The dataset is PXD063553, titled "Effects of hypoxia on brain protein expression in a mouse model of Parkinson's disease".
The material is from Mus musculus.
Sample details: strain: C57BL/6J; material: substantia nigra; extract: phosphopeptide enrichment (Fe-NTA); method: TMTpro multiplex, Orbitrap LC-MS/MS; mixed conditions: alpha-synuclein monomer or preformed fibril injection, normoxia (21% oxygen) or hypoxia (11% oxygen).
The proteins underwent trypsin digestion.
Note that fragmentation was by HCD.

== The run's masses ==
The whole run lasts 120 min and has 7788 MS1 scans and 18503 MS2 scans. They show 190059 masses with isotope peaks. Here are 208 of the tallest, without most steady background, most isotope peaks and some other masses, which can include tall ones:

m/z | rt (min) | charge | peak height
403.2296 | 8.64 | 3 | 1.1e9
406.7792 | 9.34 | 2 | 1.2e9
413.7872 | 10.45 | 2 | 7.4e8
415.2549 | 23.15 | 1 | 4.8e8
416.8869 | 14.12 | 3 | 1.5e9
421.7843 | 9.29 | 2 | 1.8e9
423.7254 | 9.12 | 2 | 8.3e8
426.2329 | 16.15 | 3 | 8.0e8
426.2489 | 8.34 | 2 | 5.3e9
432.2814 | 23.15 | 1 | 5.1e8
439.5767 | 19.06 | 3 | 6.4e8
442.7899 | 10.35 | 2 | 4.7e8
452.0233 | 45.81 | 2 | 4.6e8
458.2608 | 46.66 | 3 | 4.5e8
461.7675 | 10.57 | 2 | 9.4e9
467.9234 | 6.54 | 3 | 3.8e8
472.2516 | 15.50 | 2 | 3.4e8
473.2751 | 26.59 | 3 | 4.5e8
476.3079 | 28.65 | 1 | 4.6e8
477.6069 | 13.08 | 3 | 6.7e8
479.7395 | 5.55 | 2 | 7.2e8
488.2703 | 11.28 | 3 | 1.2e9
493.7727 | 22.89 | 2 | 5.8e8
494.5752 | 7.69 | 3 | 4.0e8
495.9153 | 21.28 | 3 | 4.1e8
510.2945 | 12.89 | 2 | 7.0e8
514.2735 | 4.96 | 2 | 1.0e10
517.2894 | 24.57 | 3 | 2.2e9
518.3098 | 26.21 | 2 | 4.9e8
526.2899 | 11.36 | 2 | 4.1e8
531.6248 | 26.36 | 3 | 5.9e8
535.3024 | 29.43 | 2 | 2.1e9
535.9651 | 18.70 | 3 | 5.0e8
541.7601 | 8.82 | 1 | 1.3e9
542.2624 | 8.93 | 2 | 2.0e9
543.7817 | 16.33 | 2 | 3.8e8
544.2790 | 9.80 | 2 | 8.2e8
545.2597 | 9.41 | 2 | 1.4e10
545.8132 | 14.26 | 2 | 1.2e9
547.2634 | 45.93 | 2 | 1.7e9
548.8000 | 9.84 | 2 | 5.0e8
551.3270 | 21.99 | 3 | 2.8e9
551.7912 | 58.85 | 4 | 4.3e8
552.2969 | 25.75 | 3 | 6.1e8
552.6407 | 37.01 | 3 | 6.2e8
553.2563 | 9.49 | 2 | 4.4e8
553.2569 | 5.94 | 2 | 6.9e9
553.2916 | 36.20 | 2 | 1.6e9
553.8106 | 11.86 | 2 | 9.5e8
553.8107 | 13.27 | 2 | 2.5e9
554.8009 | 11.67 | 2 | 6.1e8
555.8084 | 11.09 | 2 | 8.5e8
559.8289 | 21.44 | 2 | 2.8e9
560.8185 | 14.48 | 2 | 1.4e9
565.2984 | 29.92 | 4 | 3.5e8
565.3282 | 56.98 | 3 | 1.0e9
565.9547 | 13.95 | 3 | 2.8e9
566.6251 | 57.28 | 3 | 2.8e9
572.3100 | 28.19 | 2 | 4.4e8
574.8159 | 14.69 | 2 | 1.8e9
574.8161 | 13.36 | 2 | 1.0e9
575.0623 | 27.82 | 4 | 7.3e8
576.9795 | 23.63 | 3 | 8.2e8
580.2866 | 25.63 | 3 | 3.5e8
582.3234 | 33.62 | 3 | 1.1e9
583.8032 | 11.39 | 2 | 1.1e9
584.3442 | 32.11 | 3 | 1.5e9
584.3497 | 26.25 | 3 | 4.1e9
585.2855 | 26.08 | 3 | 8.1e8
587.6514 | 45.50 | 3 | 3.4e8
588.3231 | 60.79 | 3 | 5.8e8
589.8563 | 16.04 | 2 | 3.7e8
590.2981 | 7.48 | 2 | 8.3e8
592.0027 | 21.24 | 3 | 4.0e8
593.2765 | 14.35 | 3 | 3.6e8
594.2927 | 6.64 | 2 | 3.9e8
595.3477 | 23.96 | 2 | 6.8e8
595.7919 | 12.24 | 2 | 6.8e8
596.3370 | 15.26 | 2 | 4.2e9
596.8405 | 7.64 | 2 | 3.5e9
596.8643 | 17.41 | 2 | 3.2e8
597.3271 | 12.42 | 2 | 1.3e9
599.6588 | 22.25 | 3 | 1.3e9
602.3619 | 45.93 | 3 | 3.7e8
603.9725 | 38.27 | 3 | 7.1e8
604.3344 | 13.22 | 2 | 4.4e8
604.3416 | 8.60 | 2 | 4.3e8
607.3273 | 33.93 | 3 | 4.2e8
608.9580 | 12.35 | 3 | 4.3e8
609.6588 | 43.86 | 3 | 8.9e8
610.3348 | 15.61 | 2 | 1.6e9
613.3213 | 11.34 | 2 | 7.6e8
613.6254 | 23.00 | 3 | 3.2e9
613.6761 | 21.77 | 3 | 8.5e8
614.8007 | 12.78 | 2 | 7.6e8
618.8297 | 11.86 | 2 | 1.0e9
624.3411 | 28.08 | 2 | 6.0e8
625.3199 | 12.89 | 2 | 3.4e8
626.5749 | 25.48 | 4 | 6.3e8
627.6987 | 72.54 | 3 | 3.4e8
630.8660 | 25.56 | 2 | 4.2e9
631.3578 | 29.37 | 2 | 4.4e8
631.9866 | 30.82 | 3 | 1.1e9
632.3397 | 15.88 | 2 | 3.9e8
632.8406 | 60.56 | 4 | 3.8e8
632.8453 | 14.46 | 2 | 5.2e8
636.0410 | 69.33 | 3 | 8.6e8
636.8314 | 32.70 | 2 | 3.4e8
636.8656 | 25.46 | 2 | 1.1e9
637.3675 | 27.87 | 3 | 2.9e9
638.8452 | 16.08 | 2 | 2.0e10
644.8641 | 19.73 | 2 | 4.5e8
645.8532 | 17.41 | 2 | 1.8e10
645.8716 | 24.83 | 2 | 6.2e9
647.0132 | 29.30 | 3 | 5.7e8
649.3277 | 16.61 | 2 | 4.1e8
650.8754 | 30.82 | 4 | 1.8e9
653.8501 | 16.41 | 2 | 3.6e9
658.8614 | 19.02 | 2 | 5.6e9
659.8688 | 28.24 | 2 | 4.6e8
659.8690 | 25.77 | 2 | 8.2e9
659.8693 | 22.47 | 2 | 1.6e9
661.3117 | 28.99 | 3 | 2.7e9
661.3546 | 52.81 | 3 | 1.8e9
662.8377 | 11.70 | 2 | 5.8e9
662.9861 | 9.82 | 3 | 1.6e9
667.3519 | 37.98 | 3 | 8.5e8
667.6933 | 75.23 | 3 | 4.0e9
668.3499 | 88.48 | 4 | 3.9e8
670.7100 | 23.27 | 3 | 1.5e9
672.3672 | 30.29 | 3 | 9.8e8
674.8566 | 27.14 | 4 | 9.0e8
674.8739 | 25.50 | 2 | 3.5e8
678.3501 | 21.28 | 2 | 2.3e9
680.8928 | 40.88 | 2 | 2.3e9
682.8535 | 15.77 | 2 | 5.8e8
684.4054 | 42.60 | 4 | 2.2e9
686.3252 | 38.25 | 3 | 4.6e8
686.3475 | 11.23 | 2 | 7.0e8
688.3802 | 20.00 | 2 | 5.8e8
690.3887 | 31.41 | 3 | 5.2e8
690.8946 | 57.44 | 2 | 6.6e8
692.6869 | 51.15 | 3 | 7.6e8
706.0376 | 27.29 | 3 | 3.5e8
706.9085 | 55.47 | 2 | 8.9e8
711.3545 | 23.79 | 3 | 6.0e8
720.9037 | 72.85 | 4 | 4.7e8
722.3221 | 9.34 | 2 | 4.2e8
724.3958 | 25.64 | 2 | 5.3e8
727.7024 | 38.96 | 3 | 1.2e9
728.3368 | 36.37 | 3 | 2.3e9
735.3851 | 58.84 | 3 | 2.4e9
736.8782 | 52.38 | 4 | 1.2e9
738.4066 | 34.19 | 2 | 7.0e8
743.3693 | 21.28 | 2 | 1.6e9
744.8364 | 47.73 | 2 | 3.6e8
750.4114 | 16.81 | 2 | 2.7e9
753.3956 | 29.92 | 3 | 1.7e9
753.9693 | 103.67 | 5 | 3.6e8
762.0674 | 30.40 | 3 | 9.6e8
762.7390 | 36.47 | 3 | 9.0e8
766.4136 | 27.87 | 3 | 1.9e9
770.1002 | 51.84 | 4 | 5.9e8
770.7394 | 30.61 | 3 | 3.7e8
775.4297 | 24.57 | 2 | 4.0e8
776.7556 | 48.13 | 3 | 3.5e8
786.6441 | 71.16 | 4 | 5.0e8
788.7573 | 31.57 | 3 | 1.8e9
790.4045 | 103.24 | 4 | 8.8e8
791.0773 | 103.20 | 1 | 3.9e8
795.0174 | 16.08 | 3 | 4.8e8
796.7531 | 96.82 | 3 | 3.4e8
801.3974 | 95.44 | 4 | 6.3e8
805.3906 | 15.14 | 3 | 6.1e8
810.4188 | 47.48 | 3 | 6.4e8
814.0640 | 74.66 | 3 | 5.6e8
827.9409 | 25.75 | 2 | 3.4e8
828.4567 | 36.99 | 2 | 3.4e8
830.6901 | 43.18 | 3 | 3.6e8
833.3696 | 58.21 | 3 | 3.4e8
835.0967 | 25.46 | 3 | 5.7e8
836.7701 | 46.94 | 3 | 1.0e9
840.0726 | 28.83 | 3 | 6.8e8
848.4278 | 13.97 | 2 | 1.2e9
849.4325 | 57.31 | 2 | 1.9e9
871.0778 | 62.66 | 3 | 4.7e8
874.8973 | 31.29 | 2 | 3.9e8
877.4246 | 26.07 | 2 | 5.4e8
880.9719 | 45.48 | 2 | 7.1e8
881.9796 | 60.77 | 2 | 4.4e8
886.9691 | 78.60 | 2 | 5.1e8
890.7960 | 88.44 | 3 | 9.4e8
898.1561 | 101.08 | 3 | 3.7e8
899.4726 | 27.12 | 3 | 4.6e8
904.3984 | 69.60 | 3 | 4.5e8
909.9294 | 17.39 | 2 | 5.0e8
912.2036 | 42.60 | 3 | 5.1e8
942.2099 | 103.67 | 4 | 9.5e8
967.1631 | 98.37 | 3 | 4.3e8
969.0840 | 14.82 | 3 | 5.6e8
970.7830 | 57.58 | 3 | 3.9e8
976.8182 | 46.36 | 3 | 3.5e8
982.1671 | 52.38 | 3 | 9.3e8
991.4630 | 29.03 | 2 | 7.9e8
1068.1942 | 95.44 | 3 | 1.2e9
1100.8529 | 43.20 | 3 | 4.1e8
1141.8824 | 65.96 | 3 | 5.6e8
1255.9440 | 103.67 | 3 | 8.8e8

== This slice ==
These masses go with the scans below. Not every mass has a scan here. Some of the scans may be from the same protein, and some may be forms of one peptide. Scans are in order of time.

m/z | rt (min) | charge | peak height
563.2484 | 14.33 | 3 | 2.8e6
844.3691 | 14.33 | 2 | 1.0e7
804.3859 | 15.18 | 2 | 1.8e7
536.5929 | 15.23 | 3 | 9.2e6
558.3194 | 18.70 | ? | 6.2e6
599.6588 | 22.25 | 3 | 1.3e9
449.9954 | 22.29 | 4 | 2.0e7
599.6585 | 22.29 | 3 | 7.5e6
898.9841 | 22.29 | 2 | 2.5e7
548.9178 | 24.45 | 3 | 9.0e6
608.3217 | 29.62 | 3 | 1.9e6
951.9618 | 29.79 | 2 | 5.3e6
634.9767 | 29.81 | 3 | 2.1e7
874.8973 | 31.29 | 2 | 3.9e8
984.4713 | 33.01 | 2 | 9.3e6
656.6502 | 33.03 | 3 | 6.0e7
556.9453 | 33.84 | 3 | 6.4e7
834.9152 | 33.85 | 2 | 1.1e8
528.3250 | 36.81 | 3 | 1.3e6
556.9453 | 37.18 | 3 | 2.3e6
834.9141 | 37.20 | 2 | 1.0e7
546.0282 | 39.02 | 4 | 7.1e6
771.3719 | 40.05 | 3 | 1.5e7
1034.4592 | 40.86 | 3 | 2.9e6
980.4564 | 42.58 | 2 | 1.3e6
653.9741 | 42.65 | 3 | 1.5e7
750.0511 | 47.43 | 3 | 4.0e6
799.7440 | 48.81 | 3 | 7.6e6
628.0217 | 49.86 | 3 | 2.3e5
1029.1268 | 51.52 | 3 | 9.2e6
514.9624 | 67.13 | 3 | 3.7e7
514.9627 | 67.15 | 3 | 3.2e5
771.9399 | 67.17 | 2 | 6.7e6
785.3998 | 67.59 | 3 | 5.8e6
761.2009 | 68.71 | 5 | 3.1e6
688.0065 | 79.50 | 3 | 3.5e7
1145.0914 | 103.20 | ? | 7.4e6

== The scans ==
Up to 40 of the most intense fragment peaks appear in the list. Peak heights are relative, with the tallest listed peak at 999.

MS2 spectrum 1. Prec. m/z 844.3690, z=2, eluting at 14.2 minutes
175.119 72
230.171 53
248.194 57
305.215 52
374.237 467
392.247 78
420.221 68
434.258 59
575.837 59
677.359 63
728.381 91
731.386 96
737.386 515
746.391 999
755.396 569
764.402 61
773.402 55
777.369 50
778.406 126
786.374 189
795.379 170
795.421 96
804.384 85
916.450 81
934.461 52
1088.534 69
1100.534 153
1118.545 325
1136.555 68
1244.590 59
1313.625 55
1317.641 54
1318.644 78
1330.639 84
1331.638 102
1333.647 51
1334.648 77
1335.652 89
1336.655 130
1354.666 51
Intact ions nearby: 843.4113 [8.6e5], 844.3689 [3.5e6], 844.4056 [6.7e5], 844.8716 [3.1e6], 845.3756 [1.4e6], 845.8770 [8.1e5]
Proposed peptide: [+304.2071]-S[+79.9663]PSSS[+79.9663]TGSIASSR
Probability correct: 65%
Next best: [+304.2071]-S[+79.9663]PSS[+79.9663]STGSIASSR [30%]; [+304.2071]-S[+79.9663]PS[+79.9663]SSTGSIASSR [5%]
Source protein: Disintegrin and metalloproteinase domain-containing protein 22 (Adam22, Q9R1V6)
Explained peaks for the first candidate: 175.119: y1 | 420.221: y4 | 677.359: y7 | 778.406: y8 | 934.461: y10-H3PO4 | 1118.545: y12-H3PO4 | 795.379: parent-H3PO4 2+ | 305.215: intact tag

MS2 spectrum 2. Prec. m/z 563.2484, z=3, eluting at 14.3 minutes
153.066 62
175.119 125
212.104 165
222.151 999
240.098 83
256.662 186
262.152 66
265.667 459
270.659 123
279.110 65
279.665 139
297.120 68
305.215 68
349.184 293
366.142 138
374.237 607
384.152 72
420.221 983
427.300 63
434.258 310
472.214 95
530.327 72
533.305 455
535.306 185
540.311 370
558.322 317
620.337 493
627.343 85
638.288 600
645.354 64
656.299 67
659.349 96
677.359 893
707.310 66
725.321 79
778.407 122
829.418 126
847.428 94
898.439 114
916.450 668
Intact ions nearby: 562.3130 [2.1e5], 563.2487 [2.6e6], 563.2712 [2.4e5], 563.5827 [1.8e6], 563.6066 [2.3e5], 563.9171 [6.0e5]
Proposed peptide: [+304.2071]-S[+79.9663]PSSS[+79.9663]TGSIASSR
Probability correct: 90%
Next best: [+304.2071]-S[+79.9663]PSS[+79.9663]STGSIASSR [10%]
Source protein: Disintegrin and metalloproteinase domain-containing protein 22 (Adam22, Q9R1V6)
Explained peaks for the first candidate: 175.119: y1 | 262.152: y2 | 349.184: y3 | 420.221: y4 | 533.305: y5 | 620.337: y6 | 677.359: y7 | 778.407: y8 | 472.214: b1 | 656.299: b3 | 659.349: y7-H2O | 847.428: y9-H3PO4 | 558.322: b3-H3PO4 | 638.288: b3-H2O | 645.354: b4-H3PO4 | 725.321: b4-H2O | 305.215: intact tag

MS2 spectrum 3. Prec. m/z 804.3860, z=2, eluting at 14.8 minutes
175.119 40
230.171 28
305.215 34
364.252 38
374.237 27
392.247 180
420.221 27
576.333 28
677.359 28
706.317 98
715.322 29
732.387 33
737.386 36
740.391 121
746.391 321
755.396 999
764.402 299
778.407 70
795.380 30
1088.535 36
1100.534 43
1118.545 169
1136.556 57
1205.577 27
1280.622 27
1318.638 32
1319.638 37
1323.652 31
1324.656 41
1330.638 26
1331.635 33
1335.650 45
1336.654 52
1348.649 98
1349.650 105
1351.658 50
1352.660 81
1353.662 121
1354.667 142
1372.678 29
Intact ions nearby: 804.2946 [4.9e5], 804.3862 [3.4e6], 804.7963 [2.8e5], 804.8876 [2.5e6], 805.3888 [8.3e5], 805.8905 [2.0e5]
Compared with scan 2, the neutral mass is about 79.97 Da lighter. The peaks in common include that scan's y1, y4, y7 and y8. Moved by the same mass: that scan's b1 to 392.247, b3 to 576.333.
Proposed peptide: [+304.2071]-SPSSS[+79.9663]TGSIASSR
Probability correct: 50%
Next best: [+304.2071]-SPSS[+79.9663]STGSIASSR [45%]
Source protein: Disintegrin and metalloproteinase domain-containing protein 22 (Adam22, Q9R1V6)
Explained peaks for the first candidate: 175.119: y1 | 420.221: y4 | 677.359: y7 | 778.407: y8 | 392.247: b1 | 576.333: b3 | 1118.545: y12-H3PO4 | 732.387: b5-H3PO4 | 364.252: a1 | 755.396: parent-H3PO4 2+ | 795.380: parent-H2O 2+ | 305.215: intact tag

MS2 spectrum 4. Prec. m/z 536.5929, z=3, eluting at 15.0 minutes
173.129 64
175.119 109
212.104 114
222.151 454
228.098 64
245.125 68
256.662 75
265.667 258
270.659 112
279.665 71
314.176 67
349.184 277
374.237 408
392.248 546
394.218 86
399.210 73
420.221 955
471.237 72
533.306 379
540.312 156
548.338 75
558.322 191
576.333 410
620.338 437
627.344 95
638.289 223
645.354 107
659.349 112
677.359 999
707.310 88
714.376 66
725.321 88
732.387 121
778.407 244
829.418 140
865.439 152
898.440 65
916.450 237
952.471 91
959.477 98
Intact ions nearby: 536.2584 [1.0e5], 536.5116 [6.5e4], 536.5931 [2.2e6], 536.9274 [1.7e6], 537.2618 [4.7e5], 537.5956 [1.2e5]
Compared with scan 2, this peptide measures about 79.97 Da lighter. Shared peaks include scan 2's y1, y3, y4, y5, y6, y7 and y8.
Proposed peptide: [+304.2071]-S[+79.9663]PSSSTGSIASSR
Probability correct: 90%
Source protein: Disintegrin and metalloproteinase domain-containing protein 22 (Adam22, Q9R1V6)
Explained peaks: 175.119: y1 | 349.184: y3 | 420.221: y4 | 533.306: y5 | 620.338: y6 | 677.359: y7 | 778.407: y8 | 865.439: y9 | 952.471: y10 | 245.125: y2-NH3 | 659.349: y7-H2O | 558.322: b3-H3PO4 | 638.289: b3-H2O | 645.354: b4-H3PO4 | 725.321: b4-H2O | 732.387: b5-H3PO4

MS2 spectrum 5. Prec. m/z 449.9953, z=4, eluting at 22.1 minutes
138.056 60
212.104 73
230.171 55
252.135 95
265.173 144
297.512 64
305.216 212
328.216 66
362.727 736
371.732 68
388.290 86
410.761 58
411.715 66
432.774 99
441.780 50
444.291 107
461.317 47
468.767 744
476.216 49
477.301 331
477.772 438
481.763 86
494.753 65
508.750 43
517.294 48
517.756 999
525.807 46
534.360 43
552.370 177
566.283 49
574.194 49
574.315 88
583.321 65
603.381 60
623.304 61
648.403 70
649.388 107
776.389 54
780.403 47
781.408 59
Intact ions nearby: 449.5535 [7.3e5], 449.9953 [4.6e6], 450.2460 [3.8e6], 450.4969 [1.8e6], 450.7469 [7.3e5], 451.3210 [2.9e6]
Proposed peptide: [+304.2071]-RPPS[+79.9663]PDPNTK[+304.2071]
Probability correct: 99%
Source protein: Spectrin beta chain, non-erythrocytic 1 (Sptbn1, Q62261)
Explained peaks: 552.370: y2 | 461.317: b1 | 328.216: b3 2+ | 411.715: b4 2+ | 517.756: b6 2+ | 566.283: b7 2+ | 623.304: b8 2+ | 534.360: y2-H2O | 648.403: y3-H2O | 649.388: y3-NH3 | 362.727: b4-H3PO4 2+ | 468.767: b6-H3PO4 2+ | 508.750: b6-H2O 2+ | 517.294: b7-H3PO4 2+ | 574.315: b8-H3PO4 2+ | 212.104: int. PN | 574.194: int. PPS[+79.9663]PD | 305.216: intact tag

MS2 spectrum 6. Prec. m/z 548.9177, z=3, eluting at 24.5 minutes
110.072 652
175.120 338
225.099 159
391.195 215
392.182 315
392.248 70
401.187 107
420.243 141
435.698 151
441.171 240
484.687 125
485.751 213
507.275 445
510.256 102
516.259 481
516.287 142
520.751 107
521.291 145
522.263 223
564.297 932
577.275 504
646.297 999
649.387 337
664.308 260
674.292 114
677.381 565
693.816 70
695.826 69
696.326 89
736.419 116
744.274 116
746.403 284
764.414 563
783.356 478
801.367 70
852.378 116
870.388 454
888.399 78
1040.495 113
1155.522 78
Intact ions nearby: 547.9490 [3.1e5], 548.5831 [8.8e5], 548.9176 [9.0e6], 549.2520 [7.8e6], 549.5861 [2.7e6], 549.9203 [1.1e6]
Proposed peptide: [+304.2071]-SNGLSHS[+79.9663]WSER at M+1
Probability correct: 35%
Next best: [+304.2071]-S[+79.9663]N[+0.9840]GLSHSWSER [20%]
Source protein: Disintegrin and metalloproteinase domain-containing protein 22 (Adam22, Q9R1V6), if the peptide is right
Explained peaks for the first candidate: 175.120: y1 | 391.195: y3 | 577.275: y4 | 744.274: y5 | 441.171: y6 2+ | 484.687: y7 2+ | 392.248: b1 | 646.297: y5-H3PO4 | 783.356: y6-H3PO4 | 392.182: y6-H3PO4 2+ | 870.388: y7-H3PO4 | 435.698: y7-H3PO4 2+ | 1040.495: y9-H3PO4 | 520.751: y9-H3PO4 2+ | 746.403: b5-NH3 | 225.099: int. SH | 110.072: immonium H

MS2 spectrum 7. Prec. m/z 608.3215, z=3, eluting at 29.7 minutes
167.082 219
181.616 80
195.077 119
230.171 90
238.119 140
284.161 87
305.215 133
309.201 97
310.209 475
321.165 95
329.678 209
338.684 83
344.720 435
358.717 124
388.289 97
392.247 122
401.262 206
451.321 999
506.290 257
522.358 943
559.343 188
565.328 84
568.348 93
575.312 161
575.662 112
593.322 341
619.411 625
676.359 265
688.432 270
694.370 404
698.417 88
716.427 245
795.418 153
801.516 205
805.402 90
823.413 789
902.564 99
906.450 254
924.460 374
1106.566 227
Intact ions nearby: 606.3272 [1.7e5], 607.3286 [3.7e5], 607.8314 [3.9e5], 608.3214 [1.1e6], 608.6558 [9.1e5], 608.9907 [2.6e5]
Proposed peptide: [+304.2071]-SNSTETLS[+79.9663]PAK[+304.2071]
Probability correct: 99%
Source protein: Disintegrin and metalloproteinase domain-containing protein 22 (Adam22, Q9R1V6)
Explained peaks: 451.321: y1 | 522.358: y2 | 619.411: y3 | 310.209: y3 2+ | 392.247: b1 | 506.290: b2 | 593.322: b3 | 694.370: b4 | 823.413: b5 | 924.460: b6 | 688.432: y4-H3PO4 | 344.720: y4-H3PO4 2+ | 801.516: y5-H3PO4 | 401.262: y5-H3PO4 2+ | 902.564: y6-H3PO4 | 575.312: b3-H2O | 676.359: b4-H2O | 805.402: b5-H2O | 906.450: b6-H2O | 1106.566: b8-H3PO4 | 565.328: a3 | 795.418: a5 | 575.662: parent-H3PO4 3+ | 305.215: intact tag

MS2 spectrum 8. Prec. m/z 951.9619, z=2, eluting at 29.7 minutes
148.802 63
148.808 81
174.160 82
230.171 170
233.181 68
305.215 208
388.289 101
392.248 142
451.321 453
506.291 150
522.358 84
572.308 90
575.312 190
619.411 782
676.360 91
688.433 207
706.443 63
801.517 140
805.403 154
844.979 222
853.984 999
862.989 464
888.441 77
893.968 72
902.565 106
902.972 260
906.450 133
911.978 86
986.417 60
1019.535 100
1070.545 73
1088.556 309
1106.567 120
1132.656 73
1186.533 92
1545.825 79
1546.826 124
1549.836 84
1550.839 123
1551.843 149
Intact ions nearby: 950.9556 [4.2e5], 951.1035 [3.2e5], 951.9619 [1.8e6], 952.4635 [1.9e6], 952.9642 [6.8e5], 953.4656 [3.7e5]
Against scan 7, this peptide measures about 79.97 Da heavier. Shared peaks include scan 7's b1, b2, y1, y2 and y3.
Proposed peptide: [+304.2071]-SNS[+79.9663]TETLS[+79.9663]PAK[+304.2071]
Probability correct: 98%
Source protein: Disintegrin and metalloproteinase domain-containing protein 22 (Adam22, Q9R1V6)
Explained peaks: 451.321: y1 | 522.358: y2 | 619.411: y3 | 392.248: b1 | 506.291: b2 | 688.433: y4-H3PO4 | 801.517: y5-H3PO4 | 902.565: y6-H3PO4 | 1132.656: y8-H3PO4 | 575.312: b3-H3PO4 | 676.360: b4-H3PO4 | 805.403: b5-H3PO4 | 906.450: b6-H3PO4 | 986.417: b6-H2O | 1019.535: b7-H3PO4 | 1186.533: b8-H3PO4 | 902.972: parent-H3PO4 2+ | 305.215: intact tag

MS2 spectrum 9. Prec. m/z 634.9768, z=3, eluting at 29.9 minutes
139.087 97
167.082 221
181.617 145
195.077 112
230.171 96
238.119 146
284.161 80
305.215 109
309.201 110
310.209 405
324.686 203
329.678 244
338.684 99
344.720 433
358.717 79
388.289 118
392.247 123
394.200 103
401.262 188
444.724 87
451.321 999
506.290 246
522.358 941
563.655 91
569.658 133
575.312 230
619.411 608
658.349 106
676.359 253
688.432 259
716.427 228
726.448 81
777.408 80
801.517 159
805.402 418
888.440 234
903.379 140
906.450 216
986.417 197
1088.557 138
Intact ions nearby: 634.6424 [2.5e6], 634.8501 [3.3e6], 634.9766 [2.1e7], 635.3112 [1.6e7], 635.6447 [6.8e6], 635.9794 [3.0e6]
Same neutral mass as scan 8, at another charge and at about the same time. The peaks in common include scan 8's b1, b2, y1, y2 and y3.
Proposed peptide: [+304.2071]-SNS[+79.9663]TETLS[+79.9663]PAK[+304.2071]
Probability correct: 90%
Next best: [+304.2071]-SNST[+79.9663]ETLS[+79.9663]PAK[+304.2071] [10%]
Source protein: Disintegrin and metalloproteinase domain-containing protein 22 (Adam22, Q9R1V6)
Explained peaks for the first candidate: 451.321: y1 | 522.358: y2 | 619.411: y3 | 310.209: y3 2+ | 392.247: b1 | 506.290: b2 | 903.379: b5 | 688.432: y4-H3PO4 | 344.720: y4-H3PO4 2+ | 801.517: y5-H3PO4 | 401.262: y5-H3PO4 2+ | 575.312: b3-H3PO4 | 676.359: b4-H3PO4 | 805.402: b5-H3PO4 | 906.450: b6-H3PO4 | 986.417: b6-H2O | 305.215: intact tag

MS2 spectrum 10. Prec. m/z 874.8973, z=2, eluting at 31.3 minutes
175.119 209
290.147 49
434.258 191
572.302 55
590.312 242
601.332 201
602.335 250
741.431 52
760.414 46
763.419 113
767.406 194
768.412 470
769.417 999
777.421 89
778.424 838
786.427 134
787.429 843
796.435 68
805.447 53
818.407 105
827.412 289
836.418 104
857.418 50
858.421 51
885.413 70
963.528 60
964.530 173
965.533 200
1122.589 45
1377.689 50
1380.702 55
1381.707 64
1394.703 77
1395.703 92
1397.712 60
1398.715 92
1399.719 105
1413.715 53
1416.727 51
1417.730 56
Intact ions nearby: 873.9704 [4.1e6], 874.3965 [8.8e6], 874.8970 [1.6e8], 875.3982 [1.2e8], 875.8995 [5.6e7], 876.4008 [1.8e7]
Proposed peptide: [+304.2071]-ESS[+79.9663]PVPS[+79.9663]PTLDR
Probability correct: 70%
Next best: [+304.2071]-ES[+79.9663]SPVPS[+79.9663]PTLDR [25%]
Source protein: Spectrin beta chain, non-erythrocytic 1 (Sptbn1, Q62261)
Explained peaks for the first candidate: 175.119: y1 | 290.147: y2 | 601.332: y5 | 434.258: b1 | 767.406: y7-H3PO4 | 963.528: y9-H3PO4 | 590.312: b3-H3PO4 | 786.427: b5-H3PO4

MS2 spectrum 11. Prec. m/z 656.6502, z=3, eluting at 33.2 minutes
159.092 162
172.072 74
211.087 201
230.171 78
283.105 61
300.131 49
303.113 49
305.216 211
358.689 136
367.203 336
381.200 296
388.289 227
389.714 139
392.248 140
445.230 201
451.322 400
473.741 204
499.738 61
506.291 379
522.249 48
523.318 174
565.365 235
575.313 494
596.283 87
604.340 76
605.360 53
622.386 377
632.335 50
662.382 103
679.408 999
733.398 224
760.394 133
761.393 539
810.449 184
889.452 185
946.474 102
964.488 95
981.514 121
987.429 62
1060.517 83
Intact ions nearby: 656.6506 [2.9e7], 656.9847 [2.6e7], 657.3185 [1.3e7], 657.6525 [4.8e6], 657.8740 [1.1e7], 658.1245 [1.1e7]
Proposed peptide: [+304.2071]-SNS[+79.9663]WQGNMGGNK[+304.2071]
Probability correct: 99%
Source protein: Disintegrin and metalloproteinase domain-containing protein 22 (Adam22, Q9R1V6)
Explained peaks: 451.322: y1 | 565.365: y2 | 622.386: y3 | 679.408: y4 | 810.449: y5 | 981.514: y7 | 392.248: b1 | 506.291: b2 | 987.429: b5 | 605.360: y3-NH3 | 662.382: y4-NH3 | 964.488: y7-NH3 | 575.313: b3-H3PO4 | 761.393: b4-H3PO4 | 889.452: b5-H3PO4 | 946.474: b6-H3PO4 | 1060.517: b7-H3PO4 | 172.072: int. GN | 300.131: int. QGN | 303.113: int. GNM | 159.092: immonium W | 305.216: intact tag

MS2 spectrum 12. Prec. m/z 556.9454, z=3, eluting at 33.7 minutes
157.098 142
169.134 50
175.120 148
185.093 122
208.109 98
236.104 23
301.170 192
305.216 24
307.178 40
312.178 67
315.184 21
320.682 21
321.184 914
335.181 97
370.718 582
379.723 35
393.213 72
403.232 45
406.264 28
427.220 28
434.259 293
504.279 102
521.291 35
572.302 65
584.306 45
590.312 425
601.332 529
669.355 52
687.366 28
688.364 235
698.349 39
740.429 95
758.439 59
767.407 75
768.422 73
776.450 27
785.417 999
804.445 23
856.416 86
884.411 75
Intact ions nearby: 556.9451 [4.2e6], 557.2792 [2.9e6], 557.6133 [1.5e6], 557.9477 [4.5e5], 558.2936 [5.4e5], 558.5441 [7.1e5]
Proposed peptide: [+304.2071]-ESS[+79.9663]PVPSPTLDR
Probability correct: 98%
Source protein: Spectrin beta chain, non-erythrocytic 1 (Sptbn1, Q62261)
Explained peaks: 175.120: y1 | 403.232: y3 | 504.279: y4 | 601.332: y5 | 301.170: y5 2+ | 688.364: y6 | 785.417: y7 | 393.213: y7 2+ | 434.259: b1 | 521.291: b2 | 884.411: b5 | 584.306: y5-NH3 | 767.407: y7-H2O | 590.312: b3-H3PO4 | 687.366: b4-H3PO4 | 406.264: a1 | 856.416: a5 | 157.098: int. PS-CO | 185.093: int. PS | 427.220: int. PTLD | 305.216: intact tag

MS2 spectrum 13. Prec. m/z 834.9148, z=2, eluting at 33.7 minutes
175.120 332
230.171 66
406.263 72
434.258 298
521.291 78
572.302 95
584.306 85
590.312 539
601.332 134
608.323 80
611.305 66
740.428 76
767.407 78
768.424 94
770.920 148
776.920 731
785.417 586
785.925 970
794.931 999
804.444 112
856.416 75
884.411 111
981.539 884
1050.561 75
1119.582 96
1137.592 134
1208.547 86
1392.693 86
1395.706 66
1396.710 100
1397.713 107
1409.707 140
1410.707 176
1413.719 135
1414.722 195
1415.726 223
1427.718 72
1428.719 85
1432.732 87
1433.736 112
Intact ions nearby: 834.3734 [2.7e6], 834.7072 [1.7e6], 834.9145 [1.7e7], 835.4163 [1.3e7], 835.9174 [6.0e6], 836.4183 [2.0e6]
The same neutral mass as scan 12, at another charge and at about the same time. The peaks in common include that scan's b1, b2, b5, y1, y5 and y7.
Proposed peptide: [+304.2071]-ESS[+79.9663]PVPSPTLDR
Probability correct: 99%
Source protein: Spectrin beta chain, non-erythrocytic 1 (Sptbn1, Q62261)
Explained peaks: 175.120: y1 | 601.332: y5 | 785.417: y7 | 981.539: y9 | 434.258: b1 | 521.291: b2 | 884.411: b5 | 584.306: y5-NH3 | 767.407: y7-H2O | 1050.561: y10-H3PO4 | 1137.592: y11-H3PO4 | 590.312: b3-H3PO4 | 406.263: a1 | 856.416: a5 | 785.925: parent-H3PO4 2+ | 611.305: int. PSPTLD

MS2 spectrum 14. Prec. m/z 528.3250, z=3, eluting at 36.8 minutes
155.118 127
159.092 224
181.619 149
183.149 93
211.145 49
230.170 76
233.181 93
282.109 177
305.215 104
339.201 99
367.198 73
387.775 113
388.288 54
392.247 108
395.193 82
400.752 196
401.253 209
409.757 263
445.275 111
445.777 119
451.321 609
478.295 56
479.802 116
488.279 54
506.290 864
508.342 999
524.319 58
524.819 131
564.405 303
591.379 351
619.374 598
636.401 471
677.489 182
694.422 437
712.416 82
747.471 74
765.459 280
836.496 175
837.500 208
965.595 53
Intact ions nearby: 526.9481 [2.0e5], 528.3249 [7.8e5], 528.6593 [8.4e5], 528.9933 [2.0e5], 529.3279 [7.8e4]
Proposed peptide: SNIK[+304.2071]AAWGK[+304.2071]
Probability correct: 99%
Source protein: Hemoglobin subunit alpha (Hba, P01942) (or a close relative)
Explained peaks: 451.321: y1 | 508.342: y2 | 694.422: y3 | 765.459: y4 | 836.496: y5 | 747.471: b4 | 409.757: b5 2+ | 445.275: b6 2+ | 339.201: y3-NH3 2+ | 400.752: b5-H2O 2+ | 159.092: immonium W | 305.215: intact tag | 445.777: b6 2+ M+1

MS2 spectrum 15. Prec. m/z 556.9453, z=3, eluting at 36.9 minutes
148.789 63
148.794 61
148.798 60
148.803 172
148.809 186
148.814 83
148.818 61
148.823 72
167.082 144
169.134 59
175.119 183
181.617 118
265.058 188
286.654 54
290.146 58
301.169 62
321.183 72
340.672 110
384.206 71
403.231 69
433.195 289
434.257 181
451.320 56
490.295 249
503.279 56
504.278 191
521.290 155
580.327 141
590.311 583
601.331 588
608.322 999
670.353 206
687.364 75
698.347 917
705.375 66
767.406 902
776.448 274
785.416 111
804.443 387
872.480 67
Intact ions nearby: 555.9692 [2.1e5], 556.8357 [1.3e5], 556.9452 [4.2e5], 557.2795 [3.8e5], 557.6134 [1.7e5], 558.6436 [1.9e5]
The same precursor as scan 12, but 3 min later. A modification may sit on another residue here, which would move the fragments between the two sites. Recurring here: that scan's b1, b2, y1, y3, y4, y5 and y5 2+.
Proposed peptide: [+304.2071]-ESSPVPS[+79.9663]PTLDR
Probability correct: 99%
Source protein: Spectrin beta chain, non-erythrocytic 1 (Sptbn1, Q62261)
Explained peaks: 175.119: y1 | 290.146: y2 | 403.231: y3 | 504.278: y4 | 601.331: y5 | 301.169: y5 2+ | 433.195: y7 2+ | 434.257: b1 | 521.290: b2 | 608.322: b3 | 705.375: b4 | 804.443: b5 | 670.353: y6-H3PO4 | 767.406: y7-H3PO4 | 384.206: y7-H3PO4 2+ | 503.279: b2-H2O | 590.311: b3-H2O | 687.364: b4-H2O | 580.327: a3 | 776.448: a5 | 265.058: int. PS[+79.9663]

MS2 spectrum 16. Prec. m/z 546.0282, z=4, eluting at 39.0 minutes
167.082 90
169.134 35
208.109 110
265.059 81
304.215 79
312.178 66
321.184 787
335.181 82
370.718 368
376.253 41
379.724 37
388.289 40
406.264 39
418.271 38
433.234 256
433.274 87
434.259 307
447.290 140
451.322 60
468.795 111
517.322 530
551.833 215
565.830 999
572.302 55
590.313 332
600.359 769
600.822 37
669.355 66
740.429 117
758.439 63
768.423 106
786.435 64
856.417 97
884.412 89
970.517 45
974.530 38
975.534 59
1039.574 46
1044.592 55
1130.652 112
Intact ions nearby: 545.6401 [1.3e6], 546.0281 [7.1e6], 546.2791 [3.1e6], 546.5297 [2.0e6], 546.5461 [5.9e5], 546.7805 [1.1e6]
Proposed peptide: [+304.2071]-ESS[+79.9663]PVPS[+79.9663]PTLDRK[+304.2071]
Probability correct: 75%
Next best: [+304.2071]-ES[+79.9663]SPVPS[+79.9663]PTLDRK[+304.2071] [20%]
Source protein: Spectrin beta chain, non-erythrocytic 1 (Sptbn1, Q62261)
Explained peaks for the first candidate: 451.322: y1 | 304.215: y2 2+ | 418.271: y4 2+ | 468.795: y5 2+ | 517.322: y6 2+ | 600.822: y7 2+ | 433.234: y8 3+ | 434.259: b1 | 884.412: b5 | 551.833: y7-H3PO4 2+ | 600.359: y8-H3PO4 2+ | 590.313: b3-H3PO4 | 786.435: b5-H3PO4 | 406.264: a1 | 856.417: a5 | 265.059: int. S[+79.9663]P

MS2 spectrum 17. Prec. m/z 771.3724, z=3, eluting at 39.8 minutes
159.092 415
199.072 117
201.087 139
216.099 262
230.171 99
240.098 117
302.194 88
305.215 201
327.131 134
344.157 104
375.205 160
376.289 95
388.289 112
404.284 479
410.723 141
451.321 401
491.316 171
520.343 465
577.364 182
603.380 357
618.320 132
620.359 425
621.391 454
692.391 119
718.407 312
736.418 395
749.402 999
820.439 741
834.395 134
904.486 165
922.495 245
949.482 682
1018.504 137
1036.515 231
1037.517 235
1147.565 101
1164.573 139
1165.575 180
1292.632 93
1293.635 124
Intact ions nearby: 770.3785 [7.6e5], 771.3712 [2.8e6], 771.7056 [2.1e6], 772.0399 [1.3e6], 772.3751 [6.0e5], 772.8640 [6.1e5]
Proposed peptide: [+304.2071]-VSEEAESQQWDTS[+79.9663]K[+304.2071]
Probability correct: 99%
Source protein: Spectrin beta chain, non-erythrocytic 1 (Sptbn1, Q62261)
Explained peaks: 451.321: y1 | 618.320: y2 | 834.395: y4 | 404.284: b1 | 491.316: b2 | 620.359: b3 | 749.402: b4 | 820.439: b5 | 949.482: b6 | 1036.515: b7 | 1164.573: b8 | 1292.632: b9 | 520.343: y2-H3PO4 | 621.391: y3-H3PO4 | 736.418: y4-H3PO4 | 922.495: y5-H3PO4 | 1018.504: b7-H2O | 376.289: a1 | 201.087: int. EA | 216.099: int. SQ | 344.157: int. SQQ | 159.092: immonium W | 305.215: intact tag | 1037.517: b7 M+1 | 1165.575: b8 M+1 | 1293.635: b9 M+1

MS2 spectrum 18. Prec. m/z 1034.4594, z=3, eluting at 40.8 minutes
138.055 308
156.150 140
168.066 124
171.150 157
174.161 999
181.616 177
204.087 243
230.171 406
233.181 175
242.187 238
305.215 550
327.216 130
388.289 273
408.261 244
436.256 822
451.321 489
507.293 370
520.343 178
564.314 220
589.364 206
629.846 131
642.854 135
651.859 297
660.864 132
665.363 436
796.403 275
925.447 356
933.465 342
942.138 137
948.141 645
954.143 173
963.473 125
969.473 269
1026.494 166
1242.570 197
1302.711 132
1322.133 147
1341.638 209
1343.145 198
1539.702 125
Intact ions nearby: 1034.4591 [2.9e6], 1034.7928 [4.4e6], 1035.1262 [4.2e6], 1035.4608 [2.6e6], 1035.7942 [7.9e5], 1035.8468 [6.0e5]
Proposed peptide: [+304.2071]-MAGTMETSEM[+15.9949]VN[+0.9840]GAAEQRT[+79.9663]S[+79.9663]SK[+304.2071]
Probability correct: 35%
Next best: [+304.2071]-MAGTMETSEM[+15.9949]VNGAAEQRTS[+79.9663]S[+79.9663]K[+304.2071] at M+1 [30%]; [+304.2071]-MAGTMETSEM[+15.9949]VNGAAEQRT[+79.9663]SS[+79.9663]K[+304.2071] at M+1 [10%]; [+304.2071]-MAGTMETS[+79.9663]EM[+15.9949]VNGAAEQRTSS[+79.9663]K[+304.2071] at M+1 [10%]
Source protein: Spectrin beta chain, non-erythrocytic 1 (Sptbn1, Q62261), if the peptide is right
Explained peaks for the first candidate: 451.321: y1 | 436.256: b1 | 507.293: b2 | 564.314: b3 | 665.363: b4 | 796.403: b5 | 925.447: b6 | 1026.494: b7 | 1242.570: b9 | 520.343: y2-H2O | 1539.702: b12-CH4SO | 408.261: a1 | 305.215: intact tag

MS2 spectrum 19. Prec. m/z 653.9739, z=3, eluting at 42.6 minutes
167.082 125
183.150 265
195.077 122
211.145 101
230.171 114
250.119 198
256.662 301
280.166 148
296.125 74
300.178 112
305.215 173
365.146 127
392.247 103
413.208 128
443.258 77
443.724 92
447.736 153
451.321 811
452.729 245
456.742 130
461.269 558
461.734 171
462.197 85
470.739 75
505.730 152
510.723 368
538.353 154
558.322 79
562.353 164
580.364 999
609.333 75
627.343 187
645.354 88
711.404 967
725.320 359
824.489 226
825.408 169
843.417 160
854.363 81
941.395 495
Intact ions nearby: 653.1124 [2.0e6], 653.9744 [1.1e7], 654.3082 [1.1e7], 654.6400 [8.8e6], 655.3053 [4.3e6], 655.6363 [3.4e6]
Proposed peptide: [+304.2071]-SS[+79.9663]PSES[+79.9663]PLMEK[+304.2071]
Probability correct: 85%
Next best: [+304.2071]-SS[+79.9663]PS[+79.9663]ESPLMEK[+304.2071] [10%]
Source protein: Sodium-dependent phosphate transporter 1 (Slc20a1, Q61609)
Explained peaks for the first candidate: 451.321: y1 | 580.364: y2 | 711.404: y3 | 824.489: y4 | 461.269: y5 2+ | 392.247: b1 | 562.353: y2-H2O | 558.322: b3-H3PO4 | 645.354: b4-H3PO4 | 725.320: b4-H2O | 854.363: b5-H2O | 941.395: b6-H3PO4 | 183.150: int. PL-CO | 211.145: int. PL | 305.215: intact tag

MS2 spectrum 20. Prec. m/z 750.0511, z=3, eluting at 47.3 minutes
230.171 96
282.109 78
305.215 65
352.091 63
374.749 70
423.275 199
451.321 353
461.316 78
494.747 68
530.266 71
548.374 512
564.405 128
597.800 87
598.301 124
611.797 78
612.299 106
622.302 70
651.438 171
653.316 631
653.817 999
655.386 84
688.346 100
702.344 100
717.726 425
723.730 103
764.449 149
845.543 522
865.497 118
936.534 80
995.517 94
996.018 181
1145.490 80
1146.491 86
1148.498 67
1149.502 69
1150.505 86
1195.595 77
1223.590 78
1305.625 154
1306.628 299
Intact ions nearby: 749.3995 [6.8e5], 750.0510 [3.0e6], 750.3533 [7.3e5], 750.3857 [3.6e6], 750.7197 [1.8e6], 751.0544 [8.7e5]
Proposed peptide: [+304.2071]-VPGNWDAPM[+15.9949]TS[+79.9663]AGLK[+304.2071]
Probability correct: 20%
Next best: [+304.2071]-VPGNWDAPM[+15.9949]T[+79.9663]SAGLK[+304.2071] [5%]
Source protein: DnaJ homolog subfamily B member 6 (Dnajb6, O54946), if the peptide is right
Explained peaks for the first candidate: 451.321: y1 | 564.405: y2 | 655.386: b4-NH3 | 305.215: intact tag

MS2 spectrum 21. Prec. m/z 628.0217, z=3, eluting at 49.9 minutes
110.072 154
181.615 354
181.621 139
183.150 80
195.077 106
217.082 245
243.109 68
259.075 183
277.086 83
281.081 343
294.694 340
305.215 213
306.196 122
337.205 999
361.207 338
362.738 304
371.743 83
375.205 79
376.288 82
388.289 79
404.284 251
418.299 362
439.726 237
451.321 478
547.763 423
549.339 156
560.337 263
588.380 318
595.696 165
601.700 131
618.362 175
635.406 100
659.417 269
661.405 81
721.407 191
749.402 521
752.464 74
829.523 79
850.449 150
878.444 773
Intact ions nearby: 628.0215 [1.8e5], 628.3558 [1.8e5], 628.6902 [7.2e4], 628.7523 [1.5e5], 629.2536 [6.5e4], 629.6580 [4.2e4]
Proposed peptide: [+304.2071]-VSS[+79.9663]PIANGLAHK[+304.2071]
Probability correct: 80%
Next best: [+304.2071]-VS[+79.9663]SPIANGLAHK[+304.2071] [15%]
Source protein: Rho guanine nucleotide exchange factor 26 (Arhgef26, D3YYY8)
Explained peaks for the first candidate: 451.321: y1 | 588.380: y2 | 294.694: y2 2+ | 659.417: y3 | 829.523: y5 | 404.284: b1 | 560.337: b3-H3PO4 | 850.449: b5-H2O | 376.288: a1 | 243.109: int. ANG | 110.072: immonium H | 305.215: intact tag

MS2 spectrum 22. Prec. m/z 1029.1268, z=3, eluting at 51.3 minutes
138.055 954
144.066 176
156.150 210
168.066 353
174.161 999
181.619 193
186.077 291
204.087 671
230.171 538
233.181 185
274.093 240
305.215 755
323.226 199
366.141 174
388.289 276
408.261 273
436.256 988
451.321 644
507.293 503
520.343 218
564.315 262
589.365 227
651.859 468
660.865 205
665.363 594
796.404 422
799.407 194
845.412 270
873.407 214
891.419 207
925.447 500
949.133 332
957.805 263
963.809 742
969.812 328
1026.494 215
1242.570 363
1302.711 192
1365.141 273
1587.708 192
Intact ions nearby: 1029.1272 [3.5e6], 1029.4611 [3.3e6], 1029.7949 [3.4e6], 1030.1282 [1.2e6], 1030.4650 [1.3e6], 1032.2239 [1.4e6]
Proposed peptide: [+304.2071]-MAGTMETSEMVN[+0.9840]GAAEQRT[+79.9663]S[+79.9663]SK[+304.2071]
Probability correct: 85%
Source protein: Spectrin beta chain, non-erythrocytic 1 (Sptbn1, Q62261)
Explained peaks: 451.321: y1 | 436.256: b1 | 507.293: b2 | 564.315: b3 | 665.363: b4 | 796.404: b5 | 925.447: b6 | 1026.494: b7 | 1242.570: b9 | 1587.708: b12 | 520.343: y2-H2O | 408.261: a1 | 305.215: intact tag

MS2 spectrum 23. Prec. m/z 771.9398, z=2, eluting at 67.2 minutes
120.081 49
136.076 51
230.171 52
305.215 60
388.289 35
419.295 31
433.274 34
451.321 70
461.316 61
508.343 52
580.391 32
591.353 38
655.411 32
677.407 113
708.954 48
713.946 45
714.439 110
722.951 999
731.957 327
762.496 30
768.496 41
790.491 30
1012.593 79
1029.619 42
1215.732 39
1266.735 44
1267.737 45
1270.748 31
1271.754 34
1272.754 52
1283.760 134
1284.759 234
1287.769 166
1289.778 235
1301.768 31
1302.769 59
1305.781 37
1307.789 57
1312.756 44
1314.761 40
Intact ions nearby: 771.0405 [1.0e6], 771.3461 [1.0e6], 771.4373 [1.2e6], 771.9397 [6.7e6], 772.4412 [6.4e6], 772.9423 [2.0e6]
Proposed peptide: [+304.2071]-RFS[+79.9663]LFGK[+304.2071]
Probability correct: 98%
Source protein: Spectrin beta chain, non-erythrocytic 1 (Sptbn1, Q62261) (or a close relative)
Explained peaks: 451.321: y1 | 508.343: y2 | 655.411: y3 | 768.496: y4 | 461.316: b1 | 591.353: b2-NH3 | 677.407: b3-H3PO4 | 790.491: b4-H3PO4 | 580.391: a2 | 722.951: parent-H3PO4 2+ | 120.081: immonium F | 305.215: intact tag

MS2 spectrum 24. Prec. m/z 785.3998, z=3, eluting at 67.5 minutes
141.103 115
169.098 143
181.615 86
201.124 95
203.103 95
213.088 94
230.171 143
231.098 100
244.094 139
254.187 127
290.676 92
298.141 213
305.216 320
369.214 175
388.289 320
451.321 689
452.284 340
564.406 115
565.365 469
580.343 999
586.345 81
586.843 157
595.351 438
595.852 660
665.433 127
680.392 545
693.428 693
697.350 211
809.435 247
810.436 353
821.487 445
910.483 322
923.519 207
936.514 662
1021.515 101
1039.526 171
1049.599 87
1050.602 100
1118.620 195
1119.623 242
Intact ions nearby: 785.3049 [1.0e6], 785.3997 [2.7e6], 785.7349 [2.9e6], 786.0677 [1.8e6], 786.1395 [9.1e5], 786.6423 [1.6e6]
Proposed peptide: [+304.2071]-FQIQDIS[+79.9663]VETEDNK[+304.2071]
Probability correct: 99%
Source protein: Spectrin beta chain, non-erythrocytic 1 (Sptbn1, Q62261)
Explained peaks: 451.321: y1 | 565.365: y2 | 680.392: y3 | 809.435: y4 | 910.483: y5 | 1039.526: y6 | 452.284: b1 | 580.343: b2 | 693.428: b3 | 821.487: b4 | 936.514: b5 | 1049.599: b6 | 1021.515: y6-H2O | 1118.620: b7-H3PO4 | 665.433: a3 | 203.103: int. ET-CO | 213.088: int. ET-H2O | 231.098: int. ET | 244.094: int. QD | 305.216: intact tag | 1050.602: b6 M+1 | 1119.623: b7-H3PO4 M+1

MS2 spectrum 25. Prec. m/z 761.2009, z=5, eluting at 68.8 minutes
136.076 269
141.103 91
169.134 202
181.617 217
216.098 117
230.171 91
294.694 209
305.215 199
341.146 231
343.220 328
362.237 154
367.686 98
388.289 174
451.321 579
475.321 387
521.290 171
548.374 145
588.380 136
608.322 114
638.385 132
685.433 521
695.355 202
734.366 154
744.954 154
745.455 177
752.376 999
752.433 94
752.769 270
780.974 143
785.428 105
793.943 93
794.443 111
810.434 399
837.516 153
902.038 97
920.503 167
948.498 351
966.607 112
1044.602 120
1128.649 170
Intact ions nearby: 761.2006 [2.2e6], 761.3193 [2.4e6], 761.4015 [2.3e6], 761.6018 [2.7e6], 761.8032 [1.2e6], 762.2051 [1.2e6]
Proposed peptide: [+304.2071]-TDSSGPVSQTGQPAGDLELAPSRLS[+79.9663]PALPHK[+304.2071]
Probability correct: 65%
Next best: [+304.2071]-TDSSGPVSQTGQPAGDLELAPS[+79.9663]RLSPALPHK[+304.2071] [25%]
Source protein: Rho guanine nucleotide exchange factor 26 (Arhgef26, D3YYY8)
Explained peaks for the first candidate: 451.321: y1 | 588.380: y2 | 294.694: y2 2+ | 685.433: y3 | 343.220: y3 2+ | 966.607: y6 | 793.943: y11 2+ | 521.290: b2 | 608.322: b3 | 695.355: b4 | 752.376: b5 | 948.498: b7 | 744.954: y11-H3PO4 2+ | 785.428: y11-NH3 2+ | 734.366: b5-H2O | 920.503: a7 | 216.098: int. SQ | 341.146: int. PAGD | 305.215: intact tag | 745.455: y11-H3PO4 2+ M+1 | 794.443: y11 2+ M+1

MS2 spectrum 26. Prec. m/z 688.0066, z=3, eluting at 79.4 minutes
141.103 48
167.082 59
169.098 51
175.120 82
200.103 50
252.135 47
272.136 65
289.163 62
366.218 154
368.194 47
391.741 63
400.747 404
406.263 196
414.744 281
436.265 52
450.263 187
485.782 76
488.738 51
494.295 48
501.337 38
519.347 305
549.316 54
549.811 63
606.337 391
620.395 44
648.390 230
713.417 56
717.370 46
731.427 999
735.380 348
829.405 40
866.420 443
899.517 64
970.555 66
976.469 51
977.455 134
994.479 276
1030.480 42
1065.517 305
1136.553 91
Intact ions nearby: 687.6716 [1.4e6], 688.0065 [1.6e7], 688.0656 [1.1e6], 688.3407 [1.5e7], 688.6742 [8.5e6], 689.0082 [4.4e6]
Proposed peptide: [+304.2071]-TLET[+79.9663]PAAQMEGFLNR
Probability correct: 99%
Source protein: Spectrin beta chain, non-erythrocytic 1 (Sptbn1, Q62261)
Explained peaks: 175.120: y1 | 289.163: y2 | 549.316: y4 | 606.337: y5 | 735.380: y6 | 368.194: y6 2+ | 866.420: y7 | 994.479: y8 | 1065.517: y9 | 1136.553: y10 | 406.263: b1 | 519.347: b2 | 648.390: b3 | 829.405: b4 | 272.136: y2-NH3 | 717.370: y6-H2O | 976.469: y8-H2O | 977.455: y8-NH3 | 488.738: y8-H2O 2+ | 501.337: b2-H2O | 731.427: b4-H3PO4 | 899.517: b6-H3PO4 | 970.555: b7-H3PO4 | 620.395: a3 | 141.103: int. PA-CO | 169.098: int. PA | 200.103: int. AQ

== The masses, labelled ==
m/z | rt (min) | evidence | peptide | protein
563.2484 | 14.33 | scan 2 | [+304.2071]-S[+79.9663]PSSS[+79.9663]TGSIASSR (site uncertain) | Adam22
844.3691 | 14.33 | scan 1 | [+304.2071]-S[+79.9663]PSSS[+79.9663]TGSIASSR (site uncertain) | Adam22
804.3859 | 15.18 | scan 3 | [+304.2071]-SPSSS[+79.9663]TGSIASSR (site uncertain) | Adam22
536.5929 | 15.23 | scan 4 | [+304.2071]-S[+79.9663]PSSSTGSIASSR | Adam22
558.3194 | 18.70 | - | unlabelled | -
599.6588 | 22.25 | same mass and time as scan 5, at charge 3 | [+304.2071]-RPPS[+79.9663]PDPNTK[+304.2071] | Sptbn1
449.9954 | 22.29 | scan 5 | [+304.2071]-RPPS[+79.9663]PDPNTK[+304.2071] | Sptbn1
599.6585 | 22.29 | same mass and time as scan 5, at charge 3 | [+304.2071]-RPPS[+79.9663]PDPNTK[+304.2071] | Sptbn1
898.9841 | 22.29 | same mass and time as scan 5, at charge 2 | [+304.2071]-RPPS[+79.9663]PDPNTK[+304.2071] | Sptbn1
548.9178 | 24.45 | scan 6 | [+304.2071]-SNGLSHS[+79.9663]WSER at M+1 (only a guess) | Adam22, if the peptide is right
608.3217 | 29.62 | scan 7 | [+304.2071]-SNSTETLS[+79.9663]PAK[+304.2071] | Adam22
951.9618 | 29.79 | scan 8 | [+304.2071]-SNS[+79.9663]TETLS[+79.9663]PAK[+304.2071] | Adam22
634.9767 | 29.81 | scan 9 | [+304.2071]-SNS[+79.9663]TETLS[+79.9663]PAK[+304.2071] (site uncertain) | Adam22
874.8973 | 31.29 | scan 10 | [+304.2071]-ESS[+79.9663]PVPS[+79.9663]PTLDR (site uncertain) | Sptbn1
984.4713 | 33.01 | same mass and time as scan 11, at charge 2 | [+304.2071]-SNS[+79.9663]WQGNMGGNK[+304.2071] | Adam22
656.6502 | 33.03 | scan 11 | [+304.2071]-SNS[+79.9663]WQGNMGGNK[+304.2071] | Adam22
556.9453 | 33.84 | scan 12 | [+304.2071]-ESS[+79.9663]PVPSPTLDR | Sptbn1
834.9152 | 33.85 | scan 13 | [+304.2071]-ESS[+79.9663]PVPSPTLDR | Sptbn1
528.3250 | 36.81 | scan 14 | SNIK[+304.2071]AAWGK[+304.2071] | Hba (or a close relative)
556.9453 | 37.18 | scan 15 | [+304.2071]-ESSPVPS[+79.9663]PTLDR | Sptbn1
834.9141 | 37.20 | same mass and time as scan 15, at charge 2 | [+304.2071]-ESSPVPS[+79.9663]PTLDR | Sptbn1
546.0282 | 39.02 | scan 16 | [+304.2071]-ESS[+79.9663]PVPS[+79.9663]PTLDRK[+304.2071] (site uncertain) | Sptbn1
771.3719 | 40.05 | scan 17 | [+304.2071]-VSEEAESQQWDTS[+79.9663]K[+304.2071] | Sptbn1
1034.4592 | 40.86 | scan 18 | [+304.2071]-MAGTMETSEM[+15.9949]VN[+0.9840]GAAEQRT[+79.9663]S[+79.9663]SK[+304.2071] (only a guess) | Sptbn1, if the peptide is right
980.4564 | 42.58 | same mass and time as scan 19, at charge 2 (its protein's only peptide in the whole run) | [+304.2071]-SS[+79.9663]PSES[+79.9663]PLMEK[+304.2071] (site uncertain) | Slc20a1 (rests on one peptide)
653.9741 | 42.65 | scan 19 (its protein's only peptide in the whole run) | [+304.2071]-SS[+79.9663]PSES[+79.9663]PLMEK[+304.2071] (site uncertain) | Slc20a1 (rests on one peptide)
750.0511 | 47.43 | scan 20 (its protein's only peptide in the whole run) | [+304.2071]-VPGNWDAPM[+15.9949]TS[+79.9663]AGLK[+304.2071] (only a guess) | Dnajb6, if the peptide is right (rests on one peptide)
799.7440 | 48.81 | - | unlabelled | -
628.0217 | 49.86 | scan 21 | [+304.2071]-VSS[+79.9663]PIANGLAHK[+304.2071] (site uncertain) | Arhgef26
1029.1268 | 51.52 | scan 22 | [+304.2071]-MAGTMETSEMVN[+0.9840]GAAEQRT[+79.9663]S[+79.9663]SK[+304.2071] | Sptbn1
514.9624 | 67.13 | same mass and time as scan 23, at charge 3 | [+304.2071]-RFS[+79.9663]LFGK[+304.2071] | Sptbn1 (or a close relative)
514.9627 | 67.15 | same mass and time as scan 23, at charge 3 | [+304.2071]-RFS[+79.9663]LFGK[+304.2071] | Sptbn1 (or a close relative)
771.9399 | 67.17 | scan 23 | [+304.2071]-RFS[+79.9663]LFGK[+304.2071] | Sptbn1 (or a close relative)
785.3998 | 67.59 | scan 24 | [+304.2071]-FQIQDIS[+79.9663]VETEDNK[+304.2071] | Sptbn1
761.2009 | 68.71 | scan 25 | [+304.2071]-TDSSGPVSQTGQPAGDLELAPSRLS[+79.9663]PALPHK[+304.2071] (site uncertain) | Arhgef26
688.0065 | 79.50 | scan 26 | [+304.2071]-TLET[+79.9663]PAAQMEGFLNR | Sptbn1
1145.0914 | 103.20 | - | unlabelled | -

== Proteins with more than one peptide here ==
- Scans 1, 2, 3, 4, 7, 8, 9 and 11: 3 peptides of Disintegrin and metalloproteinase domain-containing protein 22 (Adam22, Q9R1V6). These scans cover residues 830-841 and 853-876 of its 904 residues. Scan 6 may belong here too.
- Scans 5, 10, 12, 13, 15, 16, 17, 22, 23, 24 and 26: 8 peptides of Spectrin beta chain, non-erythrocytic 1 (Sptbn1, Q62261). These scans cover residues 157-170, 2099-2122, 2140-2174, 2191-2205 and 2355-2361 of its 2363 residues. 1 of the peptides could also come from a close relative. Scan 18 may belong here too.
- Scans 21 and 25: 2 peptides of Rho guanine nucleotide exchange factor 26 (Arhgef26, D3YYY8). These scans cover residues 166-208 of its 869 residues.